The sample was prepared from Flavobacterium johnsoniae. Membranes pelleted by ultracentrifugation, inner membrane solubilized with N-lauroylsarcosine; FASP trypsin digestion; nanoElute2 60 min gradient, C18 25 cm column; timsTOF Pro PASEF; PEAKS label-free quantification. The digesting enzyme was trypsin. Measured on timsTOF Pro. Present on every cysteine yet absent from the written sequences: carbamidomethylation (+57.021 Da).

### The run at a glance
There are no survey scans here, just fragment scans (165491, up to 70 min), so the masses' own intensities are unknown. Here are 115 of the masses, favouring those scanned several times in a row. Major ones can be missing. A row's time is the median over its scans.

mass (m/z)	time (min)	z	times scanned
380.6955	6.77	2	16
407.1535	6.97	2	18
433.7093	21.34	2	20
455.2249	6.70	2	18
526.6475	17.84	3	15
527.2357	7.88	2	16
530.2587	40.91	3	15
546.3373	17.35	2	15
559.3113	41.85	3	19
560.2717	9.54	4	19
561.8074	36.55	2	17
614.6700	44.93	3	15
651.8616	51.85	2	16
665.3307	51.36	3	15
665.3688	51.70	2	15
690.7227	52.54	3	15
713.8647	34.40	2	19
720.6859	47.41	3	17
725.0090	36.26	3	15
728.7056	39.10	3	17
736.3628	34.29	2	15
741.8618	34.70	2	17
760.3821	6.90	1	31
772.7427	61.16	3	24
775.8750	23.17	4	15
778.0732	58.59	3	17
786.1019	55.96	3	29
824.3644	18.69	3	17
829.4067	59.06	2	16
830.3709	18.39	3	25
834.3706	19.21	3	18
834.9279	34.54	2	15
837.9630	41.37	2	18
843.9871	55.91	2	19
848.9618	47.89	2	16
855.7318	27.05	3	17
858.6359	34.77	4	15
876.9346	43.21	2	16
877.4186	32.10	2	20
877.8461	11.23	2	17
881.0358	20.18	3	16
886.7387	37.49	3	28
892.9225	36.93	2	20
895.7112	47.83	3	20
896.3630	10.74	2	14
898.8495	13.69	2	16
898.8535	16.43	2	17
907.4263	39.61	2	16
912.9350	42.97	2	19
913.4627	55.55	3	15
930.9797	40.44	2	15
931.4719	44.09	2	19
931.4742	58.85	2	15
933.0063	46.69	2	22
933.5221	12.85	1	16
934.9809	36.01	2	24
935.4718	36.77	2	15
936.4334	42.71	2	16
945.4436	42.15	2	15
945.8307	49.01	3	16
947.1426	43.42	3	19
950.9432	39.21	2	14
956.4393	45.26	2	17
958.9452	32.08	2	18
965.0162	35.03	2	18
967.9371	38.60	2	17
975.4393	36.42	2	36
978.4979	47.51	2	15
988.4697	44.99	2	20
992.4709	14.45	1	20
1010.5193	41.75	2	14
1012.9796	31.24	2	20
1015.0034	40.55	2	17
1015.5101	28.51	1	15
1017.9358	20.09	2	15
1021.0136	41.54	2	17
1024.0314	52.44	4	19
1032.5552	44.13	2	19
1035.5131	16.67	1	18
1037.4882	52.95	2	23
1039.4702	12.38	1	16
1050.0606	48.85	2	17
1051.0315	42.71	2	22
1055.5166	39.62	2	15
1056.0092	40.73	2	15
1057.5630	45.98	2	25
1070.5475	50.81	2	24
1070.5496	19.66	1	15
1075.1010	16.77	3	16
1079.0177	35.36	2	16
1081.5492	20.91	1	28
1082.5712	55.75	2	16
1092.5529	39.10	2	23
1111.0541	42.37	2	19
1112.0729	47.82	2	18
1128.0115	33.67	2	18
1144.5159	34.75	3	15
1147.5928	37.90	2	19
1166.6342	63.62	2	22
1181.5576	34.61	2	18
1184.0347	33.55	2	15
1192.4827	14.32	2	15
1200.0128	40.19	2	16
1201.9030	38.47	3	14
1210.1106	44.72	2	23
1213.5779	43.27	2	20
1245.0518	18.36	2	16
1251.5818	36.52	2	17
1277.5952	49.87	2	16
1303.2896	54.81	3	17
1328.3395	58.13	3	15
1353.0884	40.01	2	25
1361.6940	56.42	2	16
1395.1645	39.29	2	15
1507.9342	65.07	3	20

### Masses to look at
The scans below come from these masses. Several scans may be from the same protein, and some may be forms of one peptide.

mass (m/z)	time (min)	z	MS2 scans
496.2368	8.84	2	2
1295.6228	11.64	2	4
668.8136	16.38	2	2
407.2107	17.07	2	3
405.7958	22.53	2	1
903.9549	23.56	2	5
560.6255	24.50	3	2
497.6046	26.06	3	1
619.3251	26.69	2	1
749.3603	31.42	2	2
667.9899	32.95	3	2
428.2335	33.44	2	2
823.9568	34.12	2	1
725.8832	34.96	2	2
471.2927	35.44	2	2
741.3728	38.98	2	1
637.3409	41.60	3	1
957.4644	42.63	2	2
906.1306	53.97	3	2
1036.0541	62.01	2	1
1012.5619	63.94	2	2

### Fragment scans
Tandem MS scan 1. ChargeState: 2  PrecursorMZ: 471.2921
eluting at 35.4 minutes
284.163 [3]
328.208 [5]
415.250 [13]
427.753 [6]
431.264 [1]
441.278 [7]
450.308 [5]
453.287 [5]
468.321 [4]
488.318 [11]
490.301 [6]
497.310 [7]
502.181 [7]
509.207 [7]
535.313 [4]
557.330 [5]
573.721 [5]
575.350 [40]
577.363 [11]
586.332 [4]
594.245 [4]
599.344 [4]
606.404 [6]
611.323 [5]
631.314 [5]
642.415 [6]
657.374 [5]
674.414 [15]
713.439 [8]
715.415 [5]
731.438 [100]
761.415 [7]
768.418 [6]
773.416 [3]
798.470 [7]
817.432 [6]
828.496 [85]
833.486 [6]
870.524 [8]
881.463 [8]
Candidate peptides:
#1 IPGVSSIIR (confidence 99%)
Marked peaks:
ion	m/z
y7+	731.44
y8+	828.50
y5+	575.35
y6+	674.41
y4+	488.32

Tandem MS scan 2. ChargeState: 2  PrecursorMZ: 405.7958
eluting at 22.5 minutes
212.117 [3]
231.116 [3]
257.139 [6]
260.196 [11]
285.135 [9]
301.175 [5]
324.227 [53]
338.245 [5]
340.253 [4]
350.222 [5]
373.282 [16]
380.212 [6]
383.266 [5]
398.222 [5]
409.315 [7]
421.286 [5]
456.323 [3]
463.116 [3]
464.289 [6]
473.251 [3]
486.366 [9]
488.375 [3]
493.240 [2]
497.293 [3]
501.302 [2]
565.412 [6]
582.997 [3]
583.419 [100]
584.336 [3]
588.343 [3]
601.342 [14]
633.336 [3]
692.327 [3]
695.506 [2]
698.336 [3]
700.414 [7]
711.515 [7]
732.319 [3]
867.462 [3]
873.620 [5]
Candidate peptides:
#1 VKPILLK (confidence 90%)
Marked peaks:
ion	m/z
y5+	583.42
b6-NH3++	324.23
y3+	373.28
y2+	260.20
y4+	486.37
y6+	711.52
b4-NH3+	421.29

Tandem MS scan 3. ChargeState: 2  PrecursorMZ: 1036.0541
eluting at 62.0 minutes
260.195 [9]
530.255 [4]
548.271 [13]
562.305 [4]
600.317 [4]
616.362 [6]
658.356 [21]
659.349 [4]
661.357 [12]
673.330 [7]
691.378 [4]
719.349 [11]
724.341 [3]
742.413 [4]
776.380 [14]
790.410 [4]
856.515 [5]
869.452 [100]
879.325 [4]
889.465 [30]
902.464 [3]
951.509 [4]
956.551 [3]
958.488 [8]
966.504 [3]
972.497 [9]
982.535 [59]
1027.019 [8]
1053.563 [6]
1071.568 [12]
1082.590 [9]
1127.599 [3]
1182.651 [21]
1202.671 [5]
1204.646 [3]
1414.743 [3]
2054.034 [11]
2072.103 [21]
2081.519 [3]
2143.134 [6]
Candidate peptides:
#1 VAFTELDITVLPNPWDLK (confidence 90%)
Marked peaks:
ion	m/z
y7+	869.45
y8+	982.54
b8+	889.47
y5+	658.36
y10+	1182.65
b7+	776.38
b5+	548.27
b6+	661.36
b10-H2O+	1071.57
y2+	260.20
b9-H2O+	972.50
b11+	1202.67
b5-H2O+	530.26

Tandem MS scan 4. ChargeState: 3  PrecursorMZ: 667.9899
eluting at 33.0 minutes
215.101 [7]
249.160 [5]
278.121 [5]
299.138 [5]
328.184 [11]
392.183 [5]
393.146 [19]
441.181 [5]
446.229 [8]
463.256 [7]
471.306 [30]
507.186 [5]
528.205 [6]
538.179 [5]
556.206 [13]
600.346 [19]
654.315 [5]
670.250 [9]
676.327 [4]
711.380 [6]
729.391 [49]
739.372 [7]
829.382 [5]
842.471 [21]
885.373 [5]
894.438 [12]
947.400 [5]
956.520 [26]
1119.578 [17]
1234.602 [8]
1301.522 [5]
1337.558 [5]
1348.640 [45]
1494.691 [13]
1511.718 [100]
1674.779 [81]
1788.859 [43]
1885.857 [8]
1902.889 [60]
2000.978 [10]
Candidate peptides:
#1 VDLYYNDYNIEEPAKR (confidence 99%)
Marked peaks:
ion	m/z
y12+	1511.72
y13+	1674.78
y15+	1902.89
y6+	729.39
y11+	1348.64
y4+	471.31
y8+	956.52
y7+	842.47
y5+	600.35
y9+	1119.58
YYND internal	556.21
y12-NH3+	1494.69
y14++	894.44
b3+	328.18
y10+	1234.60
y15-NH3+	1885.86
b2+	215.10
y6-H2O+	711.38
NDYN internal	507.19
y13-NH3++	829.38
DLY internal	392.18
YYN internal	441.18
b5+	654.32

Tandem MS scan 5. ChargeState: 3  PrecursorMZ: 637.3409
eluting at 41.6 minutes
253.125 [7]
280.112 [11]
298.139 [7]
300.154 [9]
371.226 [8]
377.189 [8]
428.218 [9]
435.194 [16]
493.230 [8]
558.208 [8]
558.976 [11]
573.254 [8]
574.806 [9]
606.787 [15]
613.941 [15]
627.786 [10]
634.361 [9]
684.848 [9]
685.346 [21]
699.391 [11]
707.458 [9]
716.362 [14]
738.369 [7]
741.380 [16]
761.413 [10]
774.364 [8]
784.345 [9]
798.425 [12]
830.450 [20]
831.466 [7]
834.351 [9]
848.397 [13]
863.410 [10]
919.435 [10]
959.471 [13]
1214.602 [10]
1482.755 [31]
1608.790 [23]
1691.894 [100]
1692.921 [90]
Candidate peptides:
#1 AFPIIGVGGIHSADDAIEK (confidence 90%)
Marked peaks:
ion	m/z
y17+	1691.89
y15++	741.38
y12++	606.79
y8+	848.40
y14++	684.85
DAI internal	300.15
y9++	493.23
y3-H2O+	371.23

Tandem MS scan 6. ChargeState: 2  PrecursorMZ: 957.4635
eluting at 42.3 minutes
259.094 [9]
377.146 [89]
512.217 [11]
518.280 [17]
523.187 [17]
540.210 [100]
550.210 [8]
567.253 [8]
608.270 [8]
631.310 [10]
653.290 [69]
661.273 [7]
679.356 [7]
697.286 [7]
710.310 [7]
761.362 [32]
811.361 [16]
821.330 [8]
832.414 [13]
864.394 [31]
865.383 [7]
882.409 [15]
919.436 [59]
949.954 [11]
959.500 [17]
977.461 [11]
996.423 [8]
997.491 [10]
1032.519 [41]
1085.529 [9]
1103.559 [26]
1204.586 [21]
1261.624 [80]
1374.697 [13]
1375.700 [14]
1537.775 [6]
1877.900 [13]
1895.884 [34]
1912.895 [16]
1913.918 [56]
Candidate peptides:
#1 NDFYIGTALSADQIEEK (confidence 99%)
Marked peaks:
ion	m/z
b4+	540.21
b3+	377.15
y12+	1261.62
b5+	653.29
y8+	919.44
p+	1913.92
y9+	1032.52
y6+	761.36
b8-H2O+	864.39
y10+	1103.56
y11+	1204.59
b4-NH3+	523.19
y4+	518.28
b7+	811.36
b8+	882.41
y13+ isotope	1375.70
y13+	1374.70
y7+	832.41
b9-H2O+	977.46
a4+	512.22
y12++	631.31
EE internal	259.09
y10-H2O+	1085.53
b6+	710.31
y13-NH3++	679.36
b8-NH3+	865.38
y14+	1537.78

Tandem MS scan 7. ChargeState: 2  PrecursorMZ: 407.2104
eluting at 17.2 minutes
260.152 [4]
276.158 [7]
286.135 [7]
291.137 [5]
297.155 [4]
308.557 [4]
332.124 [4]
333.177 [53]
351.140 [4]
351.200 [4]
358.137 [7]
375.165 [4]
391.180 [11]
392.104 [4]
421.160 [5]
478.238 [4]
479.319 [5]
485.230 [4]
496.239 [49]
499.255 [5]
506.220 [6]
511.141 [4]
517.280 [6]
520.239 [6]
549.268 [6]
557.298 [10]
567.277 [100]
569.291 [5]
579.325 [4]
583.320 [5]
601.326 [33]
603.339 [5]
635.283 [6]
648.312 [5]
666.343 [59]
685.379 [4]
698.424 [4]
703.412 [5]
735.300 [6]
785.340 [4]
Candidate peptides:
#1 FVAYGEK (confidence 99%)
Marked peaks:
ion	m/z
y5+	567.28
y6+	666.34
y3+	333.18
y4+	496.24
y2+	276.16
y5-H2O+	549.27

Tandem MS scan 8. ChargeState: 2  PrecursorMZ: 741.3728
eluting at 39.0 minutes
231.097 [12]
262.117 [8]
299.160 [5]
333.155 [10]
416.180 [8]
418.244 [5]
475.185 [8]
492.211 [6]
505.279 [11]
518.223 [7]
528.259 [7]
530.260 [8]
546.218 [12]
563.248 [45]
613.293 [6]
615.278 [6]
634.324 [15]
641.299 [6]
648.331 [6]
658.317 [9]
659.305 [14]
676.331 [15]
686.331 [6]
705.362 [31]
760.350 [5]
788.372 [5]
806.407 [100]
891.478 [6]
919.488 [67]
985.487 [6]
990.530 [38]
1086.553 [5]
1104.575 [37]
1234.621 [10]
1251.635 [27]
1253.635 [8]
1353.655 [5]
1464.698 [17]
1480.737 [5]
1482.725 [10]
Candidate peptides:
#1 TEFNAITAENIMK (confidence 99%)
Marked peaks:
ion	m/z
y7+	806.41
y8+	919.49
b5+	563.25
y9+	990.53
y10+	1104.58
y6+	705.36
y11+	1251.64
y5+	634.32
b6+	676.33
b6-NH3+	659.31
b5-NH3+	546.22
b2+	231.10
y4+	505.28
FNA internal	333.16
y11-NH3+	1234.62
b6-H2O+	658.32
TAEN internal	416.18
b4-NH3+	475.19
FN internal	262.12
b4+	492.21
y10-H2O+	1086.55
b7-NH3+	760.35

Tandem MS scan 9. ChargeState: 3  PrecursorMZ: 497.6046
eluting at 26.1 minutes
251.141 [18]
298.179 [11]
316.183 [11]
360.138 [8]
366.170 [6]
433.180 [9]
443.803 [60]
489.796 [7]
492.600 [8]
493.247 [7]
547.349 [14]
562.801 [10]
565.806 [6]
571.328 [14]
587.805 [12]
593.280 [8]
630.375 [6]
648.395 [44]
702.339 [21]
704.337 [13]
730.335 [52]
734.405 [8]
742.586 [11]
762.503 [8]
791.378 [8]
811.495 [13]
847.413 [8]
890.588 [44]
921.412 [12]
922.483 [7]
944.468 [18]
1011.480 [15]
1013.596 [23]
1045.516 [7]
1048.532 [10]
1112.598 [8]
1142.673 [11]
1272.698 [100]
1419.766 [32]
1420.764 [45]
Candidate peptides:
#1 AFMKDHITTIVSK (confidence 99%)
Marked peaks:
ion	m/z
y11+	1272.70
b6+	730.34
y12+ isotope	1420.76
y6+	648.40
y12+	1419.77
a6+	702.34
b8+	944.47
y10++	571.33
y5+	547.35
y3-NH3+	316.18
b5+	593.28
b9+	1045.52
y6-H2O+	630.38

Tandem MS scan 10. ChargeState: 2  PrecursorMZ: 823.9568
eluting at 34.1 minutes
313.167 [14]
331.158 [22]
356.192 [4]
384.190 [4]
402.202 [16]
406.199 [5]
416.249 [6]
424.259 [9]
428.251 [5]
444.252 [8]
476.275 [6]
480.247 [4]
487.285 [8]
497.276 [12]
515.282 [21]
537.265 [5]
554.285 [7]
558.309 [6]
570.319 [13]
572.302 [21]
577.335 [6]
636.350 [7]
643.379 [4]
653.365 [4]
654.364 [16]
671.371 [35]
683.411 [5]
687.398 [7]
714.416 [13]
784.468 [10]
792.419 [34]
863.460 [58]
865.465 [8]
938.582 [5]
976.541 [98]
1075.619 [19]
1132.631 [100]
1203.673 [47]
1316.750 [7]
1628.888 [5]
Candidate peptides:
#1 TTQIAGVIATNTTISR (confidence 99%)
Marked peaks:
ion	m/z
y11+	1132.63
y9+	976.54
y8+	863.46
y12+	1203.67
b7+	671.37
y7+	792.42
b3+	331.16
b5+	515.28
b6+	572.30
y10+	1075.62
b5-H2O+	497.28
b8+	784.47
a5+	487.29
b4+	444.25
b6-H2O+	554.29
y13+	1316.75
y11-NH3++	558.31
a4+	416.25
y4+	476.28
y5+	577.34
b7-H2O+	653.37
a7+	643.38

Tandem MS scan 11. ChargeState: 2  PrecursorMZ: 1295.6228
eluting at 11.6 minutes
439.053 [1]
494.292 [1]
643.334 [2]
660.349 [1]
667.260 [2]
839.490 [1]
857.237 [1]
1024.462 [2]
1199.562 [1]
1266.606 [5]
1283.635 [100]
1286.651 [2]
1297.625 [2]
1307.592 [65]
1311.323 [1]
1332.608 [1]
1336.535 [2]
Candidate peptides: no peptide assigned

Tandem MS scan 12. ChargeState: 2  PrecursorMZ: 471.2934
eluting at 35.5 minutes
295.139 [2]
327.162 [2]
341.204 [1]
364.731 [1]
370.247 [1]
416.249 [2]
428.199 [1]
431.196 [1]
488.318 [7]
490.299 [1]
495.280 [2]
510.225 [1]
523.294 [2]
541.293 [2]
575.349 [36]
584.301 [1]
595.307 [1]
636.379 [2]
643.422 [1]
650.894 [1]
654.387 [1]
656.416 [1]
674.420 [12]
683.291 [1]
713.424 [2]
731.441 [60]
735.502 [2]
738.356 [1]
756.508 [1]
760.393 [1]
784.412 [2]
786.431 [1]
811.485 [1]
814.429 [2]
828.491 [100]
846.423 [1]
Same precursor as scan 1 and at about the same time. Recurring here: scan 1's y4+, y5+, y6+, y7+ and y8+.
Candidate peptides:
#1 IPGVSSIIR (confidence 99%)
Marked peaks:
ion	m/z
y8+	828.49
y7+	731.44
y5+	575.35
y6+	674.42
y4+	488.32
b7-H2O+	636.38
b6+	541.29
b6-H2O+	523.29
y7-H2O+	713.42
b7+	654.39
y6-H2O+	656.42

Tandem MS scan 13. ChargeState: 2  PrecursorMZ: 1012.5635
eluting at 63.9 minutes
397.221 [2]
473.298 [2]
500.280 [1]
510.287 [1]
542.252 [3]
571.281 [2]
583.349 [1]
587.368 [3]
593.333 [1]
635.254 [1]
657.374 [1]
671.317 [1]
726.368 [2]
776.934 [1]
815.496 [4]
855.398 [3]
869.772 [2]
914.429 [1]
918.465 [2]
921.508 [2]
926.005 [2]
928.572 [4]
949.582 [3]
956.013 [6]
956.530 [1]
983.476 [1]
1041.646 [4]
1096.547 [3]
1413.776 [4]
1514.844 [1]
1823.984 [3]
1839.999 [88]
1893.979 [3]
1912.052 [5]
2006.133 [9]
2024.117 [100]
Candidate peptides:
#1 IAPDLTDEQLLDIIDIVK (confidence 99%)
Marked peaks:
ion	m/z
p+	2024.12
y16+	1840.00
y17++	956.01
y8+	928.57
y12+	1413.78
y9+	1041.65
y7+	815.50
b10+	1096.55
y17-NH3+	1893.98
y5+	587.37
b8+	855.40
b7+	726.37
b6-H2O+	593.33
y13+	1514.84
b9+	983.48
b5+	510.29

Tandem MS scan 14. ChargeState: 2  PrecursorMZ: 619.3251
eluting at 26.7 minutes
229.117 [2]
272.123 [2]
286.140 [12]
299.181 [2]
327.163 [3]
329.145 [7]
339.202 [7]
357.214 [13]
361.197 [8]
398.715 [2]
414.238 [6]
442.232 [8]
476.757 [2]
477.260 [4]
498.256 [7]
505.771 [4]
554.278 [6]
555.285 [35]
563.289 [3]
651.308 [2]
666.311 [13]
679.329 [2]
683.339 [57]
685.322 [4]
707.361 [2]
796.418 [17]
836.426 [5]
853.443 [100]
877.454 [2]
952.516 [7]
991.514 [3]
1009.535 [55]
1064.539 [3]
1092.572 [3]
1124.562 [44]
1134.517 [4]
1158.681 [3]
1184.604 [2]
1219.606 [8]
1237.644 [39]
Candidate peptides:
#1 IDGVGIQGHWR (confidence 99%)
Marked peaks:
ion	m/z
y7+	853.44
y5+	683.34
y9+	1009.54
y10+	1124.56
p+	1237.64
y4+	555.29
y6+	796.42
y5-NH3+	666.31
b3+	286.14
y2+	361.20
b5+	442.23
y3+	498.26
DGVG internal	329.15
y8+	952.52
y10-NH3++	554.28
a5+	414.24
y7-NH3+	836.43
y8++	476.76
y6++	398.72
b9+	877.45
DGV internal	272.12
b2+	229.12

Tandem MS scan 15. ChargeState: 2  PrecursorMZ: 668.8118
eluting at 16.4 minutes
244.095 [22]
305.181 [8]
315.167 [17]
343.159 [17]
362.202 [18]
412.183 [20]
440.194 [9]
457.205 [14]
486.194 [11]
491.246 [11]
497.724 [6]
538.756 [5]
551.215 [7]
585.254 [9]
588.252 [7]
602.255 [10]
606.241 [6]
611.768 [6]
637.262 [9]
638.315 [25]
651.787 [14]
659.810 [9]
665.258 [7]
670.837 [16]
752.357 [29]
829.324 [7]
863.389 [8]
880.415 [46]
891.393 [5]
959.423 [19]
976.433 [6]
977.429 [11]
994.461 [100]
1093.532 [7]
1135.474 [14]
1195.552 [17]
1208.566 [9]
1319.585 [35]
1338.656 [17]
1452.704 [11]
Candidate peptides:
#1 GADVNQNFEGSAK (confidence 99%)
Marked peaks:
ion	m/z
y9+	994.46
y8+	880.42
y7+	752.36
y6+	638.32
b3+	244.10
y4+	362.20
a4+	315.17
b4+	343.16
b5+	457.21
y9-NH3+	977.43
y5+	491.25
b6+	585.25
p-H2O++	659.81
y11+	1208.57
y3+	305.18
y8-NH3+	863.39
y10+	1093.53
y9-H2O+	976.43
y9++	497.72
y10-NH3++	538.76

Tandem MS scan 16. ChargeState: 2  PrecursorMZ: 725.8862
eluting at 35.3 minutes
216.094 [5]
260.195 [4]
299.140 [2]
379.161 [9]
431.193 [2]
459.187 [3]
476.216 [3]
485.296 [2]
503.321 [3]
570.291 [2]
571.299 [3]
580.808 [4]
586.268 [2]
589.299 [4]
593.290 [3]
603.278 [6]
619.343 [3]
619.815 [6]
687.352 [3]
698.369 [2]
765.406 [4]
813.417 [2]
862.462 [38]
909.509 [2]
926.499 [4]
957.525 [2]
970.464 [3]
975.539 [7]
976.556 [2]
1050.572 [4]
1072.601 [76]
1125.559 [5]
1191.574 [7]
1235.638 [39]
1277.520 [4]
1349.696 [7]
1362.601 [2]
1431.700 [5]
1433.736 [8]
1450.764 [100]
Candidate peptides:
#1 TNYPLPFDKDLK (confidence 99%)
Marked peaks:
ion	m/z
y9+	1072.60
y7+	862.46
b3+	379.16
b10+	1191.57
y11+	1349.70
y8+	975.54
PFDKD internal	603.28
b2+	216.09
y2+	260.20
y6+	765.41
b5+	589.30
y4+	503.32
b4+	476.22
b4-NH3+	459.19
y8-H2O+	957.53
PLPFD internal	570.29

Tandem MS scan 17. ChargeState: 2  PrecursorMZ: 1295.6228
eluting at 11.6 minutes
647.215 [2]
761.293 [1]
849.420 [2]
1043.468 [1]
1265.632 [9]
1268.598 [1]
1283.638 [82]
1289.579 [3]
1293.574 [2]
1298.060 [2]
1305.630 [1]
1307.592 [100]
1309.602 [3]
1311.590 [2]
Candidate peptides: unassigned

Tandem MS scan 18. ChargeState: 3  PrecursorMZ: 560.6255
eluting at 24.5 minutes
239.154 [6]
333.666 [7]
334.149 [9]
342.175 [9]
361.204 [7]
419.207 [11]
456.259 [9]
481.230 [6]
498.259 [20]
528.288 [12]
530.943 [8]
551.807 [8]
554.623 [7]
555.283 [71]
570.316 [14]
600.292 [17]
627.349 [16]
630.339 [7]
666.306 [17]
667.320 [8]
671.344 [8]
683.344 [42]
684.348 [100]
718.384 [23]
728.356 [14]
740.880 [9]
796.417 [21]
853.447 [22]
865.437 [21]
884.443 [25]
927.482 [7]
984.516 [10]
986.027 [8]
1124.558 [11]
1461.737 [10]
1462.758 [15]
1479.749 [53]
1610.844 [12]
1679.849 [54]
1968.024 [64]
Against scan 14, this peptide measures about 442.22 Da heavier. The peaks in common include that scan's y2+, y3+, y4+, y5+, y6+, y7+ and y10+. Shifted by that mass: scan 14's b2+ to 671.34 (b7+ here), b3+ to 728.36 (b8+ here), b5+ to 884.44 (b10+ here).
Candidate peptides:
#1 AEGGKIDGVGIQGHWR (confidence 99%)
Marked peaks:
ion	m/z
y4+	555.28
y5+	683.34
b10+	884.44
y7+	853.45
y6+	796.42
y3+	498.26
y5-NH3+	666.31
y14-NH3+	1462.76
b8+	728.36
y10+	1124.56
y5++	342.18
b7+	671.34
y2+	361.20
y5-NH3++	333.67
p-H2O+++	554.62
y3-NH3+	481.23

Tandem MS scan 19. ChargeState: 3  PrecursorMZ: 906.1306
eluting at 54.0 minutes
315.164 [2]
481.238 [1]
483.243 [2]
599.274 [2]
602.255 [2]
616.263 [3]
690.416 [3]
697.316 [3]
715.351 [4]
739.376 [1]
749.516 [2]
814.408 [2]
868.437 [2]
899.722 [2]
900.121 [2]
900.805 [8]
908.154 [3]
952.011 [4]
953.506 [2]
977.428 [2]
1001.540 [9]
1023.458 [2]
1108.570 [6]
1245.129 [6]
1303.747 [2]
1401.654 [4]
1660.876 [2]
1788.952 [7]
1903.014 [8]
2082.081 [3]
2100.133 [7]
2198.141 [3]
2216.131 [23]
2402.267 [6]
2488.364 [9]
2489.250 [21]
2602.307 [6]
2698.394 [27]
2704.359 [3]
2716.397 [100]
Candidate peptides:
#1 INSWDVVNEALNEDGTLRPSVFLK (confidence 90%)
Marked peaks:
ion	m/z
p+	2716.40
y20+	2216.13
y22+	2489.25
y18++	1001.54
y17+	1903.01
y16+	1788.95
y22++	1245.13
y21+	2402.27
y20++	1108.57
y17++	952.01
b6+	715.35
y6+	690.42
y20-H2O+	2198.14
b5+	616.26
p-H2O+++	900.12
b3+	315.16
b4-H2O+	483.24
y23+++	868.44
b7+	814.41

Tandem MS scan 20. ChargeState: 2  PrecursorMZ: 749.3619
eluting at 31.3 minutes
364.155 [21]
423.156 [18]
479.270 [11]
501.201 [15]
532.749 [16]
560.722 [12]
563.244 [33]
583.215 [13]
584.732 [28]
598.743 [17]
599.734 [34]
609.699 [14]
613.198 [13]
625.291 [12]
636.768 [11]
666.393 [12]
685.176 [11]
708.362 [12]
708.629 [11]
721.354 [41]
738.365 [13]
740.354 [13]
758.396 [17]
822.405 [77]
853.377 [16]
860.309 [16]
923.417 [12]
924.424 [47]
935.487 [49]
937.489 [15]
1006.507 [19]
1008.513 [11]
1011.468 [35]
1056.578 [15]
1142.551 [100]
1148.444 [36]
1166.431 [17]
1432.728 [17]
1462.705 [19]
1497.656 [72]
Relative to scan 8, this peptide measures about 15.98 Da heavier. The peaks in common include that scan's b5+. Moved by the same mass: scan 8's y6+ to 721.35, y8+ to 935.49.
Candidate peptides:
#1 TEFNAITAENIM(+15.99)K (confidence 90%)
Marked peaks:
ion	m/z
y7+	822.41
y8+	935.49
y6+	721.35
b5+	563.24
p-H2O++	740.35

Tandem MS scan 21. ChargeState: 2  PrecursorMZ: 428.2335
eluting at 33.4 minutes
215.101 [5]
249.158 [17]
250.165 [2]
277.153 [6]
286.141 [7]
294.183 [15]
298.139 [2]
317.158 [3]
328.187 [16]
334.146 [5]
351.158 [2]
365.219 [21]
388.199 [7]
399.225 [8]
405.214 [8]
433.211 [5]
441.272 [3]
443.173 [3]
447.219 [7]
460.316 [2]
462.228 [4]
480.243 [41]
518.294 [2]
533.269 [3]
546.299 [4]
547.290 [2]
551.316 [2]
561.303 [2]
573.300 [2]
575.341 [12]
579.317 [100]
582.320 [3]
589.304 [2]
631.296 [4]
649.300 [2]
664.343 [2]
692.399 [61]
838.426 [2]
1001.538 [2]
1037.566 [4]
Candidate peptides:
#1 YLVDAFK (confidence 99%)
Marked peaks:
ion	m/z
y5+	579.32
y6+	692.40
y4+	480.24
y3+	365.22
a2+	249.16
LVD internal	328.19
y2+	294.18
LVDA internal	399.23
VDA internal	286.14
b2+	277.15
VD internal	215.10
VDAF internal	433.21
y4-H2O+	462.23
y5-H2O+	561.30

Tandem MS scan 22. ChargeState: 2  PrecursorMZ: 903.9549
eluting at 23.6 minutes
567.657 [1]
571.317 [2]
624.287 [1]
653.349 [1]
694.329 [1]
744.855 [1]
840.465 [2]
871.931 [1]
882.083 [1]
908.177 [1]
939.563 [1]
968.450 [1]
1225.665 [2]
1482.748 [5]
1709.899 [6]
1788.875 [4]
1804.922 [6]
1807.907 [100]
Candidate peptides: no reliable match

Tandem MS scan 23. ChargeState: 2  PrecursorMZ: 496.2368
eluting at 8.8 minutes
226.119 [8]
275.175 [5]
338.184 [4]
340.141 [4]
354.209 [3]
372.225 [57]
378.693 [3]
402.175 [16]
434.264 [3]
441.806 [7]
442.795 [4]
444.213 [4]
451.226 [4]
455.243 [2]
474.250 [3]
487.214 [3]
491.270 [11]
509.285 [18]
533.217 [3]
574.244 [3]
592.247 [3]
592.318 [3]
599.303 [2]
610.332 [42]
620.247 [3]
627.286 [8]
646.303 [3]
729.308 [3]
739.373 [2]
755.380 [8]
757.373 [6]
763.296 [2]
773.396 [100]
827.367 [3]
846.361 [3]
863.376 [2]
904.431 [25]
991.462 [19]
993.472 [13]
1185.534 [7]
Candidate peptides:
#1 SMYTHPQK (confidence 99%)
Marked peaks:
ion	m/z
y6+	773.40
y3+	372.23
y5+	610.33
y7+	904.43
p+	991.46
y4+	509.29
YTH internal	402.18
y4-H2O+	491.27
y6-H2O+	755.38
PQ internal	226.12
y2+	275.18
y7-NH3++	444.21
y6-NH3++	378.69
y5-H2O+	592.32
b5+	620.25
MYTH internal	533.22

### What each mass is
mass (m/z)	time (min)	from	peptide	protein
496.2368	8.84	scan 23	SMYTHPQK	Beta-xylanase (A0A1M5W1K5)
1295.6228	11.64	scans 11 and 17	unlabelled	-
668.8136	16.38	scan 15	GADVNQNFEGSAK	Beta-xylanase (A0A1M5W1K5)
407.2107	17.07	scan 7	FVAYGEK	Beta-xylanase (A0A1M5W1K5)
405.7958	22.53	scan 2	VKPILLK	pyrD
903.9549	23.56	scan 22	unlabelled	-
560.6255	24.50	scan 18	AEGGKIDGVGIQGHWR	Beta-xylanase (A0A1M5W1K5)
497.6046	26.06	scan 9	AFMKDHITTIVSK	Beta-xylanase (A0A1M5W1K5)
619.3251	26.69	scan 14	IDGVGIQGHWR	Beta-xylanase (A0A1M5W1K5)
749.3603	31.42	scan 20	TEFNAITAENIM(+15.99)K	Beta-xylanase (A0A1M5W1K5)
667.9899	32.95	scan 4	VDLYYNDYNIEEPAKR	Beta-xylanase (A0A1M5W1K5)
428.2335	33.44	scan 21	YLVDAFK	Beta-xylanase (A0A1M5W1K5)
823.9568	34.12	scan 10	TTQIAGVIATNTTISR	pyrD
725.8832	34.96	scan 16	TNYPLPFDKDLK	Beta-xylanase (A0A1M5W1K5)
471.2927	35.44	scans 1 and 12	IPGVSSIIR	pyrD
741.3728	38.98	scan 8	TEFNAITAENIMK	Beta-xylanase (A0A1M5W1K5)
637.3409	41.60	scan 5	AFPIIGVGGIHSADDAIEK	pyrD
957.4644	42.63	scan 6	NDFYIGTALSADQIEEK	Beta-xylanase (A0A1M5W1K5)
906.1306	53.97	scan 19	INSWDVVNEALNEDGTLRPSVFLK	Beta-xylanase (A0A1M5W1K5)
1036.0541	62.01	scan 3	VAFTELDITVLPNPWDLK	Beta-xylanase (A0A1M5W1K5)
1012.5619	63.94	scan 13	IAPDLTDEQLLDIIDIVK	pyrD

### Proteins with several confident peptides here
- Scans 1, 2, 5, 10, 12 and 13: 5 peptides of Dihydroorotate dehydrogenase (quinone) (pyrD, A5FHT2). These scans cover residues 32-40, 216-256 and 293-311 of its 344 residues.
- Scans 3, 4, 6, 7, 8, 9, 14, 15, 16, 18, 19, 20, 21 and 23: 13 peptides of Beta-xylanase (SAMN05444388_12214, A0A1M5W1K5). These scans cover residues 34-50, 60-80, 91-97, 128-140, 145-168, 174-180, 189-204, 216-231, 254-284 and 342-353 of its 369 residues.